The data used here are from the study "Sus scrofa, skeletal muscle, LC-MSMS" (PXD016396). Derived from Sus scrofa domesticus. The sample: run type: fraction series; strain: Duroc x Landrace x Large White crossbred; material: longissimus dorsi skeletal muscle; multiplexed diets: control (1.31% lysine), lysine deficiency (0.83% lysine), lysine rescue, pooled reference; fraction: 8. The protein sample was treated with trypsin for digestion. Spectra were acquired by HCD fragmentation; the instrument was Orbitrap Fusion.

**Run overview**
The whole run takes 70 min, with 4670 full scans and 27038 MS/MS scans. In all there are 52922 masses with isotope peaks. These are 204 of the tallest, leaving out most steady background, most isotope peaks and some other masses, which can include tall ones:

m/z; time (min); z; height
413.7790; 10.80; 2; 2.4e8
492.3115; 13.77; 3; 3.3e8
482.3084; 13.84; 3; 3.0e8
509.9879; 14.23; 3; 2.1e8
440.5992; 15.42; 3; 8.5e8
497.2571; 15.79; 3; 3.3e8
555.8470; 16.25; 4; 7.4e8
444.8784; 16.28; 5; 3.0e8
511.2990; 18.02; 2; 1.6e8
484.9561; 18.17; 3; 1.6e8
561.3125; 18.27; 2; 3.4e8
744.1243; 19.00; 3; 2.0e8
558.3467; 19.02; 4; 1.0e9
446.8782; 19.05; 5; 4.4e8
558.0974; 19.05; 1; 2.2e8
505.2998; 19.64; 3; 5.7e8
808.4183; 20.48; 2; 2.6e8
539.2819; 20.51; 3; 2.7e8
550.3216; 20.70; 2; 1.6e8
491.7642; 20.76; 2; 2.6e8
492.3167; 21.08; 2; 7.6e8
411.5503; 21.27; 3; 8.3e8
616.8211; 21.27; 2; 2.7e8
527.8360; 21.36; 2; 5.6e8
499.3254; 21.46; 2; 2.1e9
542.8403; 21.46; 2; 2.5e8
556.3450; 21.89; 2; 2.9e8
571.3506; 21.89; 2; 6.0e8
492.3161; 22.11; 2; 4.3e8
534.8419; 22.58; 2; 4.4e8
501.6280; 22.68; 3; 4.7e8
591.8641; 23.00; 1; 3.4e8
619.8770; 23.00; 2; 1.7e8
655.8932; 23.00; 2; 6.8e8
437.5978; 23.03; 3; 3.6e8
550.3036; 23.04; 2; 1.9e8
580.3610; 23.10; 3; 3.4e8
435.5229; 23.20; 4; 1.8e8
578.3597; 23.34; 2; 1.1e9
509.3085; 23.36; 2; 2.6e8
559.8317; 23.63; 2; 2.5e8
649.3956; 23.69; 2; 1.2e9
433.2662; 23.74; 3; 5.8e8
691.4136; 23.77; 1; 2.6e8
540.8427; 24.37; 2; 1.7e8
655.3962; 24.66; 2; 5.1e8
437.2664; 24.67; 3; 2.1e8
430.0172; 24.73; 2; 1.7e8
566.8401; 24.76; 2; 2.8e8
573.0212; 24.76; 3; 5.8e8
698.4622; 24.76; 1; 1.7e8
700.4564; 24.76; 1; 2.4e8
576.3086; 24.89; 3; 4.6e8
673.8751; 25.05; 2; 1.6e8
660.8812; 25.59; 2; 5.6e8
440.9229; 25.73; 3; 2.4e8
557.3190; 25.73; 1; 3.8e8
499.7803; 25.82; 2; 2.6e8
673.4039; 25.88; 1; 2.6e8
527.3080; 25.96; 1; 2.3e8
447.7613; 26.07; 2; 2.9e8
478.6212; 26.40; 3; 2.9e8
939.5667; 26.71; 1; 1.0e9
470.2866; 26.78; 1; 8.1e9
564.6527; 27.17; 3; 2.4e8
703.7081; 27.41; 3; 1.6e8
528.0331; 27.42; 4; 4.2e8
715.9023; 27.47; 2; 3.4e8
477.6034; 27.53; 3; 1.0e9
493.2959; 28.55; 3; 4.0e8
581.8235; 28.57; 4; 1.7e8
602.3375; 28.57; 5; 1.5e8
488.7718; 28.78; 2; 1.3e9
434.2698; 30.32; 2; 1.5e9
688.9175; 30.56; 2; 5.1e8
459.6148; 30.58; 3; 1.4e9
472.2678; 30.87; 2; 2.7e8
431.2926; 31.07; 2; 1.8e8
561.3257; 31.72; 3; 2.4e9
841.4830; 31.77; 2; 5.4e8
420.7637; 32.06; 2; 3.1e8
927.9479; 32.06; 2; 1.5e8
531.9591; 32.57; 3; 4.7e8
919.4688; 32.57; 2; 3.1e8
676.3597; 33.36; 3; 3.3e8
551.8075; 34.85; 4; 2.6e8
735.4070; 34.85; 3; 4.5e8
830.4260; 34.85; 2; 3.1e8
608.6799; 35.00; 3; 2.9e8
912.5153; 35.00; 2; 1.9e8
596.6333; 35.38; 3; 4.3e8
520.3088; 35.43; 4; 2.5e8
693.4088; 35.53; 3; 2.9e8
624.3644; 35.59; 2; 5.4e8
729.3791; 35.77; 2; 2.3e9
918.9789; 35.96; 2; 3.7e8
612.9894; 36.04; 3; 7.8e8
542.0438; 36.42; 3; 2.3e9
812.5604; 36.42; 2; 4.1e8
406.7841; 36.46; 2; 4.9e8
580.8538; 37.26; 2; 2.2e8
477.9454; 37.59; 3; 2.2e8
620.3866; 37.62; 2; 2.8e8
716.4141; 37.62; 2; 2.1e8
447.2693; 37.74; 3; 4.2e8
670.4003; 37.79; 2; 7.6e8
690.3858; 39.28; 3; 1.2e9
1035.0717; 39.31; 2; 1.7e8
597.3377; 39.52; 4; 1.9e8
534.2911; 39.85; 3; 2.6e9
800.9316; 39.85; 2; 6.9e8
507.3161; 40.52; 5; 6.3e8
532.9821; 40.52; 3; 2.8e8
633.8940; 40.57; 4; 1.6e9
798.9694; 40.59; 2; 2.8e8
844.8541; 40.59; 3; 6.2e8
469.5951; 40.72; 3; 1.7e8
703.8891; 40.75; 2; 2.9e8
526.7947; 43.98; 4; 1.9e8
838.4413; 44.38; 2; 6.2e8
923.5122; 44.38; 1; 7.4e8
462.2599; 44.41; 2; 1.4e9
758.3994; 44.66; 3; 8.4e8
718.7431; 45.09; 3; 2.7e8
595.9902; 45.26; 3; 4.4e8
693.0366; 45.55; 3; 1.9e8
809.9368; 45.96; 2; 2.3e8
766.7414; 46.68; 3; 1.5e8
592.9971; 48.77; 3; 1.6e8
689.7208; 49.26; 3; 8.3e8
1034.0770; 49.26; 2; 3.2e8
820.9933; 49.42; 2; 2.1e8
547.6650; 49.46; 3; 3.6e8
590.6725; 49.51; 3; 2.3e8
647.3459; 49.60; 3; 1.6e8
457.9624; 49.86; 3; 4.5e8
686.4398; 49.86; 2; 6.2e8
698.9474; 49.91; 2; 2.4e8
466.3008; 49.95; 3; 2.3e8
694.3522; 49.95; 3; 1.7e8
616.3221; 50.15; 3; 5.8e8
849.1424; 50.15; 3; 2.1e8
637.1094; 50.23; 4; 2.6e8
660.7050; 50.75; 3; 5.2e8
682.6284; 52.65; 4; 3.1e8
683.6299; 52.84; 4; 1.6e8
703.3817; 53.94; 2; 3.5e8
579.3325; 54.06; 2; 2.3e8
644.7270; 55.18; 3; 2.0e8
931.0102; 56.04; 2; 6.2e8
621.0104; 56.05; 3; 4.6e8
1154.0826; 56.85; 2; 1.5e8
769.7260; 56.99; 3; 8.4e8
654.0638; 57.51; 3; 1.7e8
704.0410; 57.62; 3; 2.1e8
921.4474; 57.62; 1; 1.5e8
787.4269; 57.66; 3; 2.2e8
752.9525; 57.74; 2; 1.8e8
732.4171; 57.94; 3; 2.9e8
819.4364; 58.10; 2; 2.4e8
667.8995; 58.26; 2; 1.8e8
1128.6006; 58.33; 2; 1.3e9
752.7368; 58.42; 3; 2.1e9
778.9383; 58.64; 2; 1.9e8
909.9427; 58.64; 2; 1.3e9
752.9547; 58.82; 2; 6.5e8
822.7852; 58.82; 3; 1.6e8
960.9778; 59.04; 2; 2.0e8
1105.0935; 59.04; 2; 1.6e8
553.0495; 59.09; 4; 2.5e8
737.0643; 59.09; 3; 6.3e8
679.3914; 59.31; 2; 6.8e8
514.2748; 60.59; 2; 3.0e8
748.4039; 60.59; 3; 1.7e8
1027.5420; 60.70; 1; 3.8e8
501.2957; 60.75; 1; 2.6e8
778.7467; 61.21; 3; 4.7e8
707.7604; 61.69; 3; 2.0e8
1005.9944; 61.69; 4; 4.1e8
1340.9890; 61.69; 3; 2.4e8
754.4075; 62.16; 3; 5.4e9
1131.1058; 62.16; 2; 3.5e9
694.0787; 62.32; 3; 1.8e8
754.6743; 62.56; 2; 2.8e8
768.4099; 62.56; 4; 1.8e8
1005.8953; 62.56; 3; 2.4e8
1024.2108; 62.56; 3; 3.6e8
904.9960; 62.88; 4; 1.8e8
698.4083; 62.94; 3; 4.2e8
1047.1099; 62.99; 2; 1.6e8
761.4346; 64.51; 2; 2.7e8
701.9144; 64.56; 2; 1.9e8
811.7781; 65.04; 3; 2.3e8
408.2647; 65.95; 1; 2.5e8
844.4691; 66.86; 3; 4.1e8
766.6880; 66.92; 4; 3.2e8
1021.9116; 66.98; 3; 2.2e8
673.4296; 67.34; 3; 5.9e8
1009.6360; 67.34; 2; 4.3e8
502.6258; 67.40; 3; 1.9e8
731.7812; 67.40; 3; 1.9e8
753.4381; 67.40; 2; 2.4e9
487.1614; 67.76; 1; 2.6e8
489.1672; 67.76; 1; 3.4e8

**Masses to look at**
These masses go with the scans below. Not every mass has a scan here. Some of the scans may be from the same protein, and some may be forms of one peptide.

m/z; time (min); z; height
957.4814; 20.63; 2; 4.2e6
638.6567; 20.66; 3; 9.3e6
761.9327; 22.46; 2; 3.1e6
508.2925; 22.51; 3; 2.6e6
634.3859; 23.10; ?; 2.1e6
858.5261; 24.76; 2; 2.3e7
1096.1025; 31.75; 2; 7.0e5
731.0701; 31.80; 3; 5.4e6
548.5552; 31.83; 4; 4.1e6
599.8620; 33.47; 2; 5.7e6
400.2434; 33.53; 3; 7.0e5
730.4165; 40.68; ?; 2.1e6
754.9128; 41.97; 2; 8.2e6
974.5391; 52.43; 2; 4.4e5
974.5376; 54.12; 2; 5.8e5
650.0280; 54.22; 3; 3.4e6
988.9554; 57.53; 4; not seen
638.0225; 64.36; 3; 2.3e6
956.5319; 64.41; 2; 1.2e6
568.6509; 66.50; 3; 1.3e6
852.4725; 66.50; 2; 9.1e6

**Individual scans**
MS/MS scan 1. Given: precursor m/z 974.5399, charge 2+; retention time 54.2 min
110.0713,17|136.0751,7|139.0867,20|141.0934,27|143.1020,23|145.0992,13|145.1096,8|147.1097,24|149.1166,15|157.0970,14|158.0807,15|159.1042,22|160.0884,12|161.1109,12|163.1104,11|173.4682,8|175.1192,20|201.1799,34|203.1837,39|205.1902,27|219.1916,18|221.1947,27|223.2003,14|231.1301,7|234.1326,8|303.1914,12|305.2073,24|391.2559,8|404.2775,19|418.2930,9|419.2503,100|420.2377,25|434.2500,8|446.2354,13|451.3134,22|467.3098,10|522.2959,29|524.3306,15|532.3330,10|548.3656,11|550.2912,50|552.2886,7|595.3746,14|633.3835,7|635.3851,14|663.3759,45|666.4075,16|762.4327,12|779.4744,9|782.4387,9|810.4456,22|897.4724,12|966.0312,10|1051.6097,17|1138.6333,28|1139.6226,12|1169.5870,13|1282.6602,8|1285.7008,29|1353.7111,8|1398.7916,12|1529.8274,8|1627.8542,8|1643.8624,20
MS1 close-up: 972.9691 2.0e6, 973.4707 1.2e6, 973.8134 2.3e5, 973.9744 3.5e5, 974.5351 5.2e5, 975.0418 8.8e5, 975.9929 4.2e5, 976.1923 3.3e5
Proposed peptide: [iTRAQ8plex]-NMLFSGTNIASGK[iTRAQ8plex] (99%)
Protein: Sarcoplasmic/endoplasmic reticulum calcium ATPase 3 (ATP2A3, O77696)
Interpreted peaks:
- 391.26: a1
- 419.25: b1
- 451.31: y1
- 522.30: a2
- 550.29: b2
- 595.37: y3
- 635.39: a3
- 663.38: b3
- 666.41: y4
- 810.45: b4
- 897.47: b5
- 966.03: p-NH3++
- 1051.61: y8
- 1138.63: y9
- 1169.59: b8
- 1282.66: b9
- 1285.70: y10
- 1353.71: b10
- 1398.79: y11
- 1529.83: y12

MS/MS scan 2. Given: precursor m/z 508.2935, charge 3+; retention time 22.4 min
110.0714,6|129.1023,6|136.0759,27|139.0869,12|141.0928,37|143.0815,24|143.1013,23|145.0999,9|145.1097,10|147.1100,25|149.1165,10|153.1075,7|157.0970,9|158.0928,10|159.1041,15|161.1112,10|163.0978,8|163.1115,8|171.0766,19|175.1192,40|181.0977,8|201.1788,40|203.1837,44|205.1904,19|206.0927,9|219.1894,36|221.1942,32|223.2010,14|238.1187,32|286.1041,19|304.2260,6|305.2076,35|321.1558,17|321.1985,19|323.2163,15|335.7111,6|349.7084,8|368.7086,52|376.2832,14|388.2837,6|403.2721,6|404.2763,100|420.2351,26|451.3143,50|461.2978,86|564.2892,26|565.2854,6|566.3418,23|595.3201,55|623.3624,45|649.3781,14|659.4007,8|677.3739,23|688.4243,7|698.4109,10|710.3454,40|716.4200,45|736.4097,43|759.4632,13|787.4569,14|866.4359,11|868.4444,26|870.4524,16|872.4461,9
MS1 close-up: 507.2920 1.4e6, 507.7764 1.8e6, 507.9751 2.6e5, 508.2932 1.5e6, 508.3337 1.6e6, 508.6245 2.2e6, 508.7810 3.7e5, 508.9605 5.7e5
Proposed peptide: [iTRAQ8plex]-VGPTGAP[Oxidation]GDK[iTRAQ8plex] (90%)
Protein: Collagen type V alpha 2 chain (COL5A2, A0A8D0XNT6)
Interpreted peaks:
- 286.10: internal P[Oxidation]GD
- 368.71: y4++
- 376.28: a1
- 404.28: b1
- 451.31: y1
- 461.30: b2
- 566.34: y2
- 623.36: y3
- 659.40: b4
- 688.42: a5
- 698.41: b5-H2O
- 716.42: b5
- 736.41: y4
- 759.46: a6
- 787.46: b6

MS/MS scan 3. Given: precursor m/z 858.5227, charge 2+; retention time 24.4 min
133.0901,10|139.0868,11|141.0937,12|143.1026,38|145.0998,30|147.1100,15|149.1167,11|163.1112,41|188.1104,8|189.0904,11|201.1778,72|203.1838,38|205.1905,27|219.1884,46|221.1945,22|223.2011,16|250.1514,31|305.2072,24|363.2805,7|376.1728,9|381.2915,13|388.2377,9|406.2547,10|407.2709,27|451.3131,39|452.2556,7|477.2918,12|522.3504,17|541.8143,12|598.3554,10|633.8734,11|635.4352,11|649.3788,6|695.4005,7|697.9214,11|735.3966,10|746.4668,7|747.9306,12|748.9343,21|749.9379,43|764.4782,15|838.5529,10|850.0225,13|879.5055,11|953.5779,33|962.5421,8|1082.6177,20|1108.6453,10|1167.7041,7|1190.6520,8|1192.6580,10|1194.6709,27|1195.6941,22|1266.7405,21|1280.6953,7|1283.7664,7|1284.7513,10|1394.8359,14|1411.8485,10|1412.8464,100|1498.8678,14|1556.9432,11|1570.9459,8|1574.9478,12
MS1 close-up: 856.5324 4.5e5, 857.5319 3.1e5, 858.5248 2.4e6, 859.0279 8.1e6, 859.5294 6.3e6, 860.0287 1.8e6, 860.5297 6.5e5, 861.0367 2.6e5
Proposed peptide: unassigned

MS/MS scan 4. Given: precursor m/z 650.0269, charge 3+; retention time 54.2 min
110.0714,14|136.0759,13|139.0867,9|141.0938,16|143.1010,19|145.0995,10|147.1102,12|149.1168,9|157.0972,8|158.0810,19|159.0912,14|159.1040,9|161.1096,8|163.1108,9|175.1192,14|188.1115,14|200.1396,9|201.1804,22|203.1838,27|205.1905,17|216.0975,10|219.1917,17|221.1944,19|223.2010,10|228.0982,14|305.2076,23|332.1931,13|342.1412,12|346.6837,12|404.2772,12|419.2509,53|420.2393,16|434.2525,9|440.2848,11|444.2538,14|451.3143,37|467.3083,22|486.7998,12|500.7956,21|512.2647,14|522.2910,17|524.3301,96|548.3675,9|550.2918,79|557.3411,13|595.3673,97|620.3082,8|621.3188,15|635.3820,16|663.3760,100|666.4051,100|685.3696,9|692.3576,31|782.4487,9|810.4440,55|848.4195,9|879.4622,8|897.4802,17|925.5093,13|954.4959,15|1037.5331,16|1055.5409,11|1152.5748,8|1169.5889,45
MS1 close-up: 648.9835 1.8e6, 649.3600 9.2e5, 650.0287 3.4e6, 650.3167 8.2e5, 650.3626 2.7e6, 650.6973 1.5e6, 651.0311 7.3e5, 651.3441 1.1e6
The same neutral mass as scan 1, in a different charge state and at about the same time. Recurring here: that scan's b2, b3, b4, b5, b8, y1, y3 and y4.
Proposed peptide: [iTRAQ8plex]-NMLFSGTNIASGK[iTRAQ8plex] (99%)
Protein: Sarcoplasmic/endoplasmic reticulum calcium ATPase 3 (ATP2A3, O77696)
Interpreted peaks:
- 216.10: internal TN
- 419.25: b1
- 451.31: y1
- 550.29: b2
- 595.37: y3
- 635.38: a3
- 663.38: b3
- 666.41: y4
- 782.45: a4
- 810.44: b4
- 879.46: b5-H2O
- 897.48: b5
- 954.50: b6
- 1037.53: b7-H2O
- 1055.54: b7
- 1169.59: b8

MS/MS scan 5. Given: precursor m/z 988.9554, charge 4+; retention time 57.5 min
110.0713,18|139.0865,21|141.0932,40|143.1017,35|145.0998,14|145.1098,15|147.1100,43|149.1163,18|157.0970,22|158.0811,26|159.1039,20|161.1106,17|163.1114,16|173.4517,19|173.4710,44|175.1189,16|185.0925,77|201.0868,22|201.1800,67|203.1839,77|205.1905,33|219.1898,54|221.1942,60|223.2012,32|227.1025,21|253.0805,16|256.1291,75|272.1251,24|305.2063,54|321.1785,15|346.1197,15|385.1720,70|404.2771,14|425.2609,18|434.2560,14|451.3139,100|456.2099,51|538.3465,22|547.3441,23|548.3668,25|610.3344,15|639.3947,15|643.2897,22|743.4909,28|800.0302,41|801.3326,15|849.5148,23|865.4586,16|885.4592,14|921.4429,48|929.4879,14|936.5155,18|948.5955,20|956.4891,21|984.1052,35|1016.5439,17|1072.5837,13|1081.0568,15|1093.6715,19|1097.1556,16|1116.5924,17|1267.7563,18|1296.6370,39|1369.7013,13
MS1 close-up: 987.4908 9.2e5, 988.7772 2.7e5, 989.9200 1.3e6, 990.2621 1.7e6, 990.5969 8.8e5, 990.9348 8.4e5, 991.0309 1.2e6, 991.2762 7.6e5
Proposed peptide: [Acetyl]-AAAEAANC[Carbamidomethyl]IM[Oxidation]EVSC[Carbamidomethyl]GQAESSEK[iTRAQ8plex]PNAEDMTSK[iTRAQ8plex] (90%)
Protein: type I protein arginine methyltransferase (A0A480PUY1)
Interpreted peaks:
- 157.10: a2
- 185.09: b2
- 256.13: b3
- 272.13: internal AAE
- 346.12: internal ANC[Carbamidomethyl]
- 385.17: b4
- 451.31: y1
- 456.21: b5
- 538.35: y2
- 639.39: y3
- 801.33: b8
- 885.46: y5
- 929.49: y11++
- 1016.54: y13++
- 1081.06: y14++
- 1296.64: y9

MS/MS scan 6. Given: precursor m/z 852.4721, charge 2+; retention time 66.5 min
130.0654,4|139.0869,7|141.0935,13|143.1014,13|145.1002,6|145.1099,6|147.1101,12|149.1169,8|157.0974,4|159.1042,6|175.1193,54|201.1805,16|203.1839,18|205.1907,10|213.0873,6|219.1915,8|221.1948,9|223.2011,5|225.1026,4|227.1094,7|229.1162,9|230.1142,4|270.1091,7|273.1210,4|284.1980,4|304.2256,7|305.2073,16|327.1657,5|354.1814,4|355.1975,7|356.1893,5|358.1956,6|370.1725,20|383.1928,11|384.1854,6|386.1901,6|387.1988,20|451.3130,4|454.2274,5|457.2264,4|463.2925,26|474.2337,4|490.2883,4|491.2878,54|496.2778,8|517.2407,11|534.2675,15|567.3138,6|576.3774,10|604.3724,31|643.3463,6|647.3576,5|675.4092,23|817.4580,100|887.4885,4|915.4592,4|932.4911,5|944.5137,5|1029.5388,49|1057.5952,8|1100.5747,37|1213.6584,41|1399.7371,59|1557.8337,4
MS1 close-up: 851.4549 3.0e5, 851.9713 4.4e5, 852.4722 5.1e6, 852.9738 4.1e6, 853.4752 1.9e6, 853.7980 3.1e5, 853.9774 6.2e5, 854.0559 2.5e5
Proposed peptide: [iTRAQ8plex]-WLAPDGLIFPDR (99%)
Protein: type I protein arginine methyltransferase (A0A480PUY1)
Interpreted peaks:
- 175.12: y1
- 213.09: internal PD
- 270.11: internal PDG
- 273.12: y2-NH3
- 284.20: internal GLI
- 370.17: y3-NH3
- 383.19: internal PDGL
- 387.20: y3
- 463.29: a1
- 491.29: b1
- 496.28: internal PDGLI
- 517.24: y4-NH3
- 534.27: y4
- 576.38: a2
- 604.37: b2
- 643.35: internal PDGLIF
- 647.36: y5
- 675.41: b3
- 817.46: y7
- 887.49: b5
- 915.46: y8-NH3
- 932.49: y8
- 944.51: b6
- 1029.54: y9
- 1057.60: b7
- 1100.57: y10
- 1213.66: y11

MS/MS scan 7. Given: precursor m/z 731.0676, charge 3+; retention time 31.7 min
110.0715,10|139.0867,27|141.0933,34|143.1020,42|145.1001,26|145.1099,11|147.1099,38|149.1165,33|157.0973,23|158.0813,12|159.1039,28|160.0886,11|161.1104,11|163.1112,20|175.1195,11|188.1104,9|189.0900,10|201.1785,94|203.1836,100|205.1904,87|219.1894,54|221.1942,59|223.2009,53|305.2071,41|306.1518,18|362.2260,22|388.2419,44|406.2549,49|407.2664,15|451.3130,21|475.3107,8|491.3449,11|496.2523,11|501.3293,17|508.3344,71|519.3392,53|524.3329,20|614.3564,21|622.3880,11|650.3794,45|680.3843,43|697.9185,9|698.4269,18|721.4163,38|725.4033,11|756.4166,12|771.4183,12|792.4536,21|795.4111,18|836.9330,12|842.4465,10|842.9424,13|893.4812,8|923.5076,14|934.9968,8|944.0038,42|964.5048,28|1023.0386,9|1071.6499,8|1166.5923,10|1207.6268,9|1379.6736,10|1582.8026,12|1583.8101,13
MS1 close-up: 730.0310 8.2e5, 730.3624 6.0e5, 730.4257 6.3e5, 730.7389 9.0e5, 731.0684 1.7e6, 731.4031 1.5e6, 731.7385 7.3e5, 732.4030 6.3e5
Proposed peptide: [iTRAQ8plex]-TLMAAGDK[iTRAQ8plex]DGDGK[iTRAQ8plex] (99%)
Protein: Parvalbumin (PVALB, A0A287ALJ2)
Interpreted peaks:
- 406.25: b1
- 451.31: y1
- 491.34: a2
- 501.33: b2-H2O
- 508.33: y2
- 519.34: b2
- 614.36: y6++
- 622.39: a3
- 650.38: b3
- 680.38: y4
- 721.42: b4
- 725.40: p-NH3+++
- 756.42: b9++
- 771.42: y10++
- 792.45: b5
- 795.41: y5
- 836.93: y11++
- 842.45: b11++
- 842.94: b11++ isotope
- 893.48: y12++
- 964.50: b7

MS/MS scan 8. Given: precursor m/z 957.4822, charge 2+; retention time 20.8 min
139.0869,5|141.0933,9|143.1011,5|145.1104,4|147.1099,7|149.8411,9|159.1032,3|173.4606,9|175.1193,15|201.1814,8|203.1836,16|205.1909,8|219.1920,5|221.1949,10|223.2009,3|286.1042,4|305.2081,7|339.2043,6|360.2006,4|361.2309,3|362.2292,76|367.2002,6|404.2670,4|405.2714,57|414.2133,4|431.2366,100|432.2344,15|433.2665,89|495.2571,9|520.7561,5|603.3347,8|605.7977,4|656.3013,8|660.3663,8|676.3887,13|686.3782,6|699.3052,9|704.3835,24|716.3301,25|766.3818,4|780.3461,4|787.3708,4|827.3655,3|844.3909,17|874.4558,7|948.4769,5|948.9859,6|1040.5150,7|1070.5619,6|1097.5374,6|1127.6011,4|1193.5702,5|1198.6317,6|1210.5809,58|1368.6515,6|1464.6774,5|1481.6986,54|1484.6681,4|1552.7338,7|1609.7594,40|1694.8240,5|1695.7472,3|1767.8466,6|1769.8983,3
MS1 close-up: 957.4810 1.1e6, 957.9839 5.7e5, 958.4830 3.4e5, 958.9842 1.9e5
Proposed peptide: [iTRAQ8plex]-GAP[Oxidation]GTP[Oxidation]GPVGAP[Oxidation]GDAGQR (75%); else something else (25%)
Protein: Collagen type V alpha 2 chain (COL5A2, A0A8D0XNT6), if the peptide is right
Interpreted peaks:
- 175.12: y1
- 286.10: internal P[Oxidation]GD
- 360.20: y3
- 362.23: b1
- 367.20: internal P[Oxidation]GPV
- 405.27: a2
- 414.21: y4-NH3
- 431.24: y4
- 433.27: b2
- 495.26: internal P[Oxidation]GPVGA
- 520.76: y11++
- 603.33: b4
- 605.80: y13++
- 676.39: a5
- 686.38: b5-H2O
- 699.31: y7-NH3
- 704.38: b5
- 716.33: y7
- 787.37: y8
- 827.37: y9-NH3
- 844.39: y9
- 874.46: b7
- 948.48: p-H2O++
- 948.99: p-NH3++
- 1040.52: y11
- 1070.56: b9
- 1097.54: y12
- 1127.60: b10
- 1193.57: y13-NH3
- 1198.63: b11
- 1210.58: y13
- 1368.65: y15
- 1464.68: y16-NH3
- 1481.70: y16
- 1552.73: y17

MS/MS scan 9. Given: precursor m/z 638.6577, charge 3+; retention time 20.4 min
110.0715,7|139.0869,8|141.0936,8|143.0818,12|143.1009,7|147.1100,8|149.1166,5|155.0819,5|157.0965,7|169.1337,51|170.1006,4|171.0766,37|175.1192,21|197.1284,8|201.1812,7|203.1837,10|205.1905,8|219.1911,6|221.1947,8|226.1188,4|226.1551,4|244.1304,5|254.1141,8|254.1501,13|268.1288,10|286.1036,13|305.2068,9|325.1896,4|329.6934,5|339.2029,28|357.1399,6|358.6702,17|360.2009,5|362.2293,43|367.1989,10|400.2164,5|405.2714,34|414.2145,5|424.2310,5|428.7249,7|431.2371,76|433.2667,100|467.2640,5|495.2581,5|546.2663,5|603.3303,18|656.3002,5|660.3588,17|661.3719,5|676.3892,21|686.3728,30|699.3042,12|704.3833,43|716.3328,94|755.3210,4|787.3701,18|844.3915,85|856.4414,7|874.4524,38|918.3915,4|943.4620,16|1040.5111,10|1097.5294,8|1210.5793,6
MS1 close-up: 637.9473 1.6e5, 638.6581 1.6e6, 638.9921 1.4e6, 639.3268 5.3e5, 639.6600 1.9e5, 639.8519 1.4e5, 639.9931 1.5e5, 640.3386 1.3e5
Proposed peptide: [iTRAQ8plex]-GAP[Oxidation]GTP[Oxidation]GPVGAP[Oxidation]GDAGQR (75%); else something else (25%)
Protein: Collagen type V alpha 2 chain (COL5A2, A0A8D0XNT6), if the peptide is right
Interpreted peaks:
- 143.08: internal P[Oxidation]G-CO
- 155.08: internal GP
- 157.10: internal VG
- 169.13: internal PV-CO
- 171.08: internal P[Oxidation]G
- 175.12: y1
- 197.13: internal PV
- 254.15: internal GPV
- 268.13: internal P[Oxidation]GP
- 286.10: internal P[Oxidation]GD
- 325.19: internal PVGA
- 357.14: internal AP[Oxidation]GD
- 358.67: y7++
- 360.20: y3
- 362.23: b1
- 367.20: internal P[Oxidation]GPV
- 405.27: a2
- 414.21: y4-NH3
- 431.24: y4
- 433.27: b2
- 495.26: internal P[Oxidation]GPVGA
- 546.27: y5
- 676.39: a5
- 686.37: b5-H2O
- 699.30: y7-NH3
- 704.38: b5
- 716.33: y7
- 787.37: y8
- 844.39: y9
- 856.44: b7-H2O
- 874.45: b7
- 943.46: y10
- 1040.51: y11
- 1097.53: y12
- 1210.58: y13

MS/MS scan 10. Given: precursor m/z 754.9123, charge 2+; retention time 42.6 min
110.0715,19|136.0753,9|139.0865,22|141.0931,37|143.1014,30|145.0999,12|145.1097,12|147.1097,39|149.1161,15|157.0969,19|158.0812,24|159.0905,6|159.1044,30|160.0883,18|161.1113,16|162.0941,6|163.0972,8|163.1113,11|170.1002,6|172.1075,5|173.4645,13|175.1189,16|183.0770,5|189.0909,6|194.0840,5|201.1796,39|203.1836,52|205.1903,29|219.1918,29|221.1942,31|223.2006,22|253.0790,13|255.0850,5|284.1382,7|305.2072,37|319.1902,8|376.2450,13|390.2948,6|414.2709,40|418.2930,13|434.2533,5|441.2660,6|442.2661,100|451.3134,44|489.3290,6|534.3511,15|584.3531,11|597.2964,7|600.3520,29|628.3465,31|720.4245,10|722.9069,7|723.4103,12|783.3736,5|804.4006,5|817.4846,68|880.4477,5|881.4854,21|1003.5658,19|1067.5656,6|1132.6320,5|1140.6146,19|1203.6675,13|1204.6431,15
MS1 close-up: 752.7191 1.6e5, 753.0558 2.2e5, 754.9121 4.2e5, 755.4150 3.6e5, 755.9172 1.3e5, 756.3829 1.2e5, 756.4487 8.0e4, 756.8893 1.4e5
Proposed peptide: not identified

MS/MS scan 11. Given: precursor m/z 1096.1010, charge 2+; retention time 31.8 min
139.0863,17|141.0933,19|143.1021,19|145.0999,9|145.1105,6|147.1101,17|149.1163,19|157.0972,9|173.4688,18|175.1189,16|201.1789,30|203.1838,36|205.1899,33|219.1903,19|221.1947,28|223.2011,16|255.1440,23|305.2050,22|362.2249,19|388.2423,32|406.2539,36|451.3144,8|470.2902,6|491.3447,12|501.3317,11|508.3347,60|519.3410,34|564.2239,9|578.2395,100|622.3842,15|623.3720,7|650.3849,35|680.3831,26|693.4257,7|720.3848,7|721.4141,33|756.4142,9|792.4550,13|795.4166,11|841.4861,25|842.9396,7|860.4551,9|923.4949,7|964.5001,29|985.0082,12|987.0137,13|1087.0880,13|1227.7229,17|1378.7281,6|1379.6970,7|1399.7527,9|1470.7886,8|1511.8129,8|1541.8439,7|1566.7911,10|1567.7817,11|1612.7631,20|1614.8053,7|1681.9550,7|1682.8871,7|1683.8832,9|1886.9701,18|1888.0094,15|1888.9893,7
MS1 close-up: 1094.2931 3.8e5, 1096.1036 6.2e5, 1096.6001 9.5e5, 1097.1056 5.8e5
The same neutral mass as scan 7, in a different charge state and at about the same time. The peaks in common include that scan's b4, b5, b7, b9++, y1, y2, y4 and y5.
Proposed peptide: [iTRAQ8plex]-TLMAAGDK[iTRAQ8plex]DGDGK[iTRAQ8plex] (99%)
Protein: Parvalbumin (PVALB, A0A287ALJ2)
Interpreted peaks:
- 406.25: b1
- 451.31: y1
- 491.34: a2
- 501.33: b2-H2O
- 508.33: y2
- 519.34: b2
- 622.38: a3
- 623.37: y3
- 650.38: b3
- 680.38: y4
- 693.43: a4
- 721.41: b4
- 756.41: b9++
- 792.46: b5
- 795.42: y5
- 964.50: b7
- 1087.09: p-H2O++
- 1227.72: y6
- 1399.75: y8
- 1470.79: y9
- 1511.81: b9
- 1541.84: y10
- 1683.88: b11

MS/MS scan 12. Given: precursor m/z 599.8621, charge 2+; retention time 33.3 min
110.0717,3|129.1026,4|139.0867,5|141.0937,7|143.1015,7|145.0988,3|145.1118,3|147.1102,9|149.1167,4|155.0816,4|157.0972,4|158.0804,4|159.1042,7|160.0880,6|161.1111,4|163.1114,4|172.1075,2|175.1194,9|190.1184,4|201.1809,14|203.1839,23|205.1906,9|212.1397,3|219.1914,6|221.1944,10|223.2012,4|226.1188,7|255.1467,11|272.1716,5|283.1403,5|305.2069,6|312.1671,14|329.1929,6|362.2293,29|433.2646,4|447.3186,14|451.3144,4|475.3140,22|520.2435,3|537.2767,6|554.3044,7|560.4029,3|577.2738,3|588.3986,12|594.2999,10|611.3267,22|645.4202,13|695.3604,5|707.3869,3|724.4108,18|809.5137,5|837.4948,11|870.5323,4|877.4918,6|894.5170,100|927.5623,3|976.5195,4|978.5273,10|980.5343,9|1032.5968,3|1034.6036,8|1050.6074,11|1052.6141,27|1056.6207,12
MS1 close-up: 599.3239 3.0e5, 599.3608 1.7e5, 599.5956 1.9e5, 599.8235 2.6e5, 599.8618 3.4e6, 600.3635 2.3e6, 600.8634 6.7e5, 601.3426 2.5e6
Proposed peptide: [iTRAQ8plex]-GLLGPQGPR (99%)
Protein: Collagen type V alpha 2 chain (COL5A2, A0A8D0XNT6)
Interpreted peaks:
- 175.12: y1
- 255.15: y2-NH3
- 272.17: y2
- 283.14: internal GPQ
- 312.17: y3-NH3
- 329.19: y3
- 362.23: b1
- 447.32: a2
- 475.31: b2
- 537.28: y5-NH3
- 554.30: y5
- 560.40: a3
- 588.40: b3
- 594.30: y6-NH3
- 611.33: y6
- 645.42: b4
- 707.39: y7-NH3
- 724.41: y7
- 837.49: y8
- 870.53: b6
- 927.56: b7

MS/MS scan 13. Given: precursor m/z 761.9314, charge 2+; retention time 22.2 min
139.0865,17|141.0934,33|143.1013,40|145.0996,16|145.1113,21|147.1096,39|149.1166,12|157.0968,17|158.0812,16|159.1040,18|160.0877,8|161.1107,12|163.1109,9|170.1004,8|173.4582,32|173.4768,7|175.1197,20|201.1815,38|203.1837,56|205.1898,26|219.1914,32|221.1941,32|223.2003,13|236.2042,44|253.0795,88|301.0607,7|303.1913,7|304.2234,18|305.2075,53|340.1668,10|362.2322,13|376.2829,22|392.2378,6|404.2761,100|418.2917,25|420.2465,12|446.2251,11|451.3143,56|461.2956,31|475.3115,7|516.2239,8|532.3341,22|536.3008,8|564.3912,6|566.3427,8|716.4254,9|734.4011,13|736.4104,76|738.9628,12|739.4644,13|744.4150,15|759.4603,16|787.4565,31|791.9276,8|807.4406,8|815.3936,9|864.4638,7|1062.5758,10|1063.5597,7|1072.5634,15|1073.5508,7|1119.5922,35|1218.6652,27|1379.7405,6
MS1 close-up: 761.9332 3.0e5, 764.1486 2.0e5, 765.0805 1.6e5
The same neutral mass as scan 2, at another charge and at about the same time. Shared peaks include scan 2's b1, b2, b5, b6, y1, y2 and y4.
Proposed peptide: [iTRAQ8plex]-VGPTGAP[Oxidation]GDK[iTRAQ8plex] (75%); else something else (25%)
Protein: Collagen type V alpha 2 chain (COL5A2, A0A8D0XNT6), if the peptide is right
Interpreted peaks:
- 376.28: a1
- 404.28: b1
- 451.31: y1
- 461.30: b2
- 566.34: y2
- 716.43: b5
- 736.41: y4
- 759.46: a6
- 787.46: b6
- 807.44: y5
- 864.46: y6
- 1062.58: y8
- 1072.56: b9
- 1119.59: y9

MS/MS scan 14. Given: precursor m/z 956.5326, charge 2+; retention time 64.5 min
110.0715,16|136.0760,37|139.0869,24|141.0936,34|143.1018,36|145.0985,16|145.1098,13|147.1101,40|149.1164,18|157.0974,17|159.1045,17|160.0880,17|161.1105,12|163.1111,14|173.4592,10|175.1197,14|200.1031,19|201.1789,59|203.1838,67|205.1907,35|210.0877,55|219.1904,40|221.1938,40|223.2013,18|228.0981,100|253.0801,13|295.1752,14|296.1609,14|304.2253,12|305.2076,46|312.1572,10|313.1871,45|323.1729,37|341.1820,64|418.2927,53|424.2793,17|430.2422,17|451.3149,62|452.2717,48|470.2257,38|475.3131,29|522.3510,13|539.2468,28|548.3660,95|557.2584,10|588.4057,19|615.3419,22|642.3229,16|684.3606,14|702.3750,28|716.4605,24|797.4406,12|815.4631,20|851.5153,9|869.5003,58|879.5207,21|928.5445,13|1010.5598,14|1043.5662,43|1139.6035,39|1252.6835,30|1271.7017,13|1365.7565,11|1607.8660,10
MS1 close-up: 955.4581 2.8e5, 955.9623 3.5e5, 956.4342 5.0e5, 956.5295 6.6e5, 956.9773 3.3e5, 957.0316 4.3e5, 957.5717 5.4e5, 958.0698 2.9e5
Proposed peptide: [iTRAQ8plex]-FYSLLDPSYAK[iTRAQ8plex] (99%)
Protein: Dolichyl-diphosphooligosaccharide--protein glycosyltransferase subunit STT3A (A0A8D0WGL9)
Interpreted peaks:
- 136.08: Y immonium
- 424.28: a1
- 451.31: y1
- 522.35: y2
- 615.34: b2
- 684.36: b3-H2O
- 702.38: b3
- 797.44: b4-H2O
- 815.46: b4
- 869.50: y5
- 928.54: b5
- 1043.57: b6
Apparently also in the isolation window: [iTRAQ8plex]-LGLQYMELIPK[iTRAQ8plex], charge 2, m/z 957.07; its peaks: b2 475.31, y2 548.37, b4 716.46, b5 879.52, b6 1010.56, b7 1139.60, b8 1252.68

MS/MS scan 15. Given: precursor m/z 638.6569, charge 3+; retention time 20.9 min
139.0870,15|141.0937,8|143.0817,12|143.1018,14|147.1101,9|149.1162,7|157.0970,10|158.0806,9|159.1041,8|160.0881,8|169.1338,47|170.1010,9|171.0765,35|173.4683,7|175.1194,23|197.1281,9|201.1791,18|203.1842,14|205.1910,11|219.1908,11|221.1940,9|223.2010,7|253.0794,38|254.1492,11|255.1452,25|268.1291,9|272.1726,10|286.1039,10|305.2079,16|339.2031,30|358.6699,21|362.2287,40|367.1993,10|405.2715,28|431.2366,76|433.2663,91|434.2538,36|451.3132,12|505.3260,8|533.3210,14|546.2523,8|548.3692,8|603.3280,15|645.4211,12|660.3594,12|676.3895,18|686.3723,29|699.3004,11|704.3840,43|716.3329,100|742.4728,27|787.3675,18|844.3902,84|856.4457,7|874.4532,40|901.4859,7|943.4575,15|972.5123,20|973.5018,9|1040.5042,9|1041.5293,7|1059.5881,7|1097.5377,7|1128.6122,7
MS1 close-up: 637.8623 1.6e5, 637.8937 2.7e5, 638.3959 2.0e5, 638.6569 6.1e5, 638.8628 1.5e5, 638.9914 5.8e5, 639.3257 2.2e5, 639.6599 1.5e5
Proposed peptide: [iTRAQ8plex]-GAP[Oxidation]GTP[Oxidation]GPVGAP[Oxidation]GDAGQR (75%); else something else (25%)
Protein: Collagen type V alpha 2 chain (COL5A2, A0A8D0XNT6), if the peptide is right
Interpreted peaks:
- 143.08: internal P[Oxidation]G-CO
- 157.10: internal VG
- 169.13: internal PV-CO
- 171.08: internal P[Oxidation]G
- 175.12: y1
- 197.13: internal PV
- 254.15: internal GPV
- 268.13: internal P[Oxidation]GP
- 286.10: internal P[Oxidation]GD
- 358.67: y7++
- 362.23: b1
- 367.20: internal P[Oxidation]GPV
- 405.27: a2
- 431.24: y4
- 433.27: b2
- 546.25: y5
- 676.39: a5
- 686.37: b5-H2O
- 699.30: y7-NH3
- 704.38: b5
- 716.33: y7
- 787.37: y8
- 844.39: y9
- 856.45: b7-H2O
- 874.45: b7
- 943.46: y10
- 1040.50: y11
- 1097.54: y12

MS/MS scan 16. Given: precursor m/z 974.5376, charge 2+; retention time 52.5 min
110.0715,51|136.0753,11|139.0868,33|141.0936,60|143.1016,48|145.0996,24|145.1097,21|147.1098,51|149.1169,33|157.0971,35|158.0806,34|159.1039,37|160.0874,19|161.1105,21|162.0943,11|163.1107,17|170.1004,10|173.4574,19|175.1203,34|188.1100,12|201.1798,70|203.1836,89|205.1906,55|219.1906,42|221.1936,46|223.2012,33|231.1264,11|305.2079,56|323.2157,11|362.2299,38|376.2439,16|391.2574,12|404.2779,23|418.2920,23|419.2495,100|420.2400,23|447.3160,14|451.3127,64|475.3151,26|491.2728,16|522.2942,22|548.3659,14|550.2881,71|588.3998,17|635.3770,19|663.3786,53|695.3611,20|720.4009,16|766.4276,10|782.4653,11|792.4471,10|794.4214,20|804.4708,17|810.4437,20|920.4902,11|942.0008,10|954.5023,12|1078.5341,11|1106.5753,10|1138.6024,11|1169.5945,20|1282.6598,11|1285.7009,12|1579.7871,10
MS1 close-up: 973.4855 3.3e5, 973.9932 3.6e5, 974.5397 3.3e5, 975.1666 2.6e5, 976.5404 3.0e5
Same neutral mass as scan 4, in a different charge state, but 2 min earlier. Shared peaks include that scan's b1, b2, b3, b4, b6, b8 and y1.
Proposed peptide: [iTRAQ8plex]-NMLFSGTNIASGK[iTRAQ8plex] (99%)
Protein: Sarcoplasmic/endoplasmic reticulum calcium ATPase 3 (ATP2A3, O77696)
Interpreted peaks:
- 391.26: a1
- 419.25: b1
- 451.31: y1
- 522.29: a2
- 550.29: b2
- 635.38: a3
- 663.38: b3
- 792.45: b4-H2O
- 810.44: b4
- 954.50: b6
- 1169.59: b8
- 1282.66: b9
- 1285.70: y10

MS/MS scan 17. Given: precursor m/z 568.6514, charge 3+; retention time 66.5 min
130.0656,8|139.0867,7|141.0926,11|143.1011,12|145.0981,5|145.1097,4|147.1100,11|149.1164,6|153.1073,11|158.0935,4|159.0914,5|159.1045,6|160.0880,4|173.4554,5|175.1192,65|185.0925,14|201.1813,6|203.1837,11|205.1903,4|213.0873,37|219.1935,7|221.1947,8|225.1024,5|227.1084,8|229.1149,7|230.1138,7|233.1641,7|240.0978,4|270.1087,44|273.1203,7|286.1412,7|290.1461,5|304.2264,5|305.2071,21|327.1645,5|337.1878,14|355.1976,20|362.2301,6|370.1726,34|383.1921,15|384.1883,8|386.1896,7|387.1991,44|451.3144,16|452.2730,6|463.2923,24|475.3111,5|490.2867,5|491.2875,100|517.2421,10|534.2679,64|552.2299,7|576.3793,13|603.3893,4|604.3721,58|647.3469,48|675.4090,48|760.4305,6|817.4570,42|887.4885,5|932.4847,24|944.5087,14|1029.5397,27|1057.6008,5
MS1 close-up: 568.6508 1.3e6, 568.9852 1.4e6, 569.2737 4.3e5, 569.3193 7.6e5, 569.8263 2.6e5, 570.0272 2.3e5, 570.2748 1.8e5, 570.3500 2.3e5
Same neutral mass as scan 6, at another charge and at about the same time. The peaks in common include scan 6's b7, y1, y3, y4, y5, y7, y8 and y9.
Proposed peptide: [iTRAQ8plex]-WLAPDGLIFPDR (99%)
Protein: type I protein arginine methyltransferase (A0A480PUY1)
Interpreted peaks:
- 158.09: y1-NH3
- 159.09: W immonium
- 175.12: y1
- 185.09: internal PD-CO
- 213.09: internal PD
- 270.11: internal PDG
- 273.12: y2-NH3
- 286.14: internal DGL
- 290.15: y2
- 370.17: y3-NH3
- 383.19: internal PDGL
- 387.20: y3
- 463.29: a1
- 491.29: b1
- 517.24: y4-NH3
- 534.27: y4
- 576.38: a2
- 604.37: b2
- 647.35: y5
- 675.41: b3
- 760.43: y6
- 817.46: y7
- 887.49: b5
- 932.48: y8
- 944.51: b6
- 1029.54: y9
- 1057.60: b7

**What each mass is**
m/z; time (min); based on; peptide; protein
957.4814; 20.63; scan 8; [iTRAQ8plex]-GAP[Oxidation]GTP[Oxidation]GPVGAP[Oxidation]GDAGQR (uncertain); COL5A2, if the peptide is right
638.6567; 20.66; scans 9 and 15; [iTRAQ8plex]-GAP[Oxidation]GTP[Oxidation]GPVGAP[Oxidation]GDAGQR (uncertain); COL5A2, if the peptide is right
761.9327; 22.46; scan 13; [iTRAQ8plex]-VGPTGAP[Oxidation]GDK[iTRAQ8plex] (uncertain); COL5A2, if the peptide is right
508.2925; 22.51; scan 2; [iTRAQ8plex]-VGPTGAP[Oxidation]GDK[iTRAQ8plex]; COL5A2
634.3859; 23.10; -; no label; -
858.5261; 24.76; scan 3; no label; -
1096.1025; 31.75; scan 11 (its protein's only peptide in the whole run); [iTRAQ8plex]-TLMAAGDK[iTRAQ8plex]DGDGK[iTRAQ8plex]; PVALB (rests on one peptide)
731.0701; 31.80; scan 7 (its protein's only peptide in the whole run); [iTRAQ8plex]-TLMAAGDK[iTRAQ8plex]DGDGK[iTRAQ8plex]; PVALB (rests on one peptide)
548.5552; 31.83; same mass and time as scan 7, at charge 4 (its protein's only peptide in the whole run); [iTRAQ8plex]-TLMAAGDK[iTRAQ8plex]DGDGK[iTRAQ8plex]; PVALB (rests on one peptide)
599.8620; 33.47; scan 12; [iTRAQ8plex]-GLLGPQGPR; COL5A2
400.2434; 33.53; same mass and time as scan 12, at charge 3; [iTRAQ8plex]-GLLGPQGPR; COL5A2
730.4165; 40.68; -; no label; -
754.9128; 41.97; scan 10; no label; -
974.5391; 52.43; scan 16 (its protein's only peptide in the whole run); [iTRAQ8plex]-NMLFSGTNIASGK[iTRAQ8plex]; ATP2A3 (rests on one peptide)
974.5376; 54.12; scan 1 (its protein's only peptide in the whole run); [iTRAQ8plex]-NMLFSGTNIASGK[iTRAQ8plex]; ATP2A3 (rests on one peptide)
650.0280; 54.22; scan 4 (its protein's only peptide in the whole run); [iTRAQ8plex]-NMLFSGTNIASGK[iTRAQ8plex]; ATP2A3 (rests on one peptide)
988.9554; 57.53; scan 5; [Acetyl]-AAAEAANC[Carbamidomethyl]IM[Oxidation]EVSC[Carbamidomethyl]GQAESSEK[iTRAQ8plex]PNAEDMTSK[iTRAQ8plex]; type I protein arginine methyltransferase (A0A480PUY1)
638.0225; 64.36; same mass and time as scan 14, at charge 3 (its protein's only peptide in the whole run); [iTRAQ8plex]-FYSLLDPSYAK[iTRAQ8plex]; Dolichyl-diphosphooligosaccharide--protein glycosyltransferase subunit STT3A (A0A8D0WGL9) (rests on one peptide)
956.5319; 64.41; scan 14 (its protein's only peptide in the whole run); [iTRAQ8plex]-FYSLLDPSYAK[iTRAQ8plex]; Dolichyl-diphosphooligosaccharide--protein glycosyltransferase subunit STT3A (A0A8D0WGL9) (rests on one peptide)
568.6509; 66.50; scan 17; [iTRAQ8plex]-WLAPDGLIFPDR; type I protein arginine methyltransferase (A0A480PUY1)
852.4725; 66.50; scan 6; [iTRAQ8plex]-WLAPDGLIFPDR; type I protein arginine methyltransferase (A0A480PUY1)

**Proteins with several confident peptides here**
- Scans 2 and 12: 2 peptides of Collagen type V alpha 2 chain (COL5A2, A0A8D0XNT6). These scans cover residues 1019-1028 and 1119-1127 of its 1499 residues. Scans 8, 9, 13 and 15 may belong here too.
- Scans 5, 6 and 17: 2 peptides of type I protein arginine methyltransferase (A0A480PUY1). These scans cover residues 2-32 and 166-177 of its 353 residues.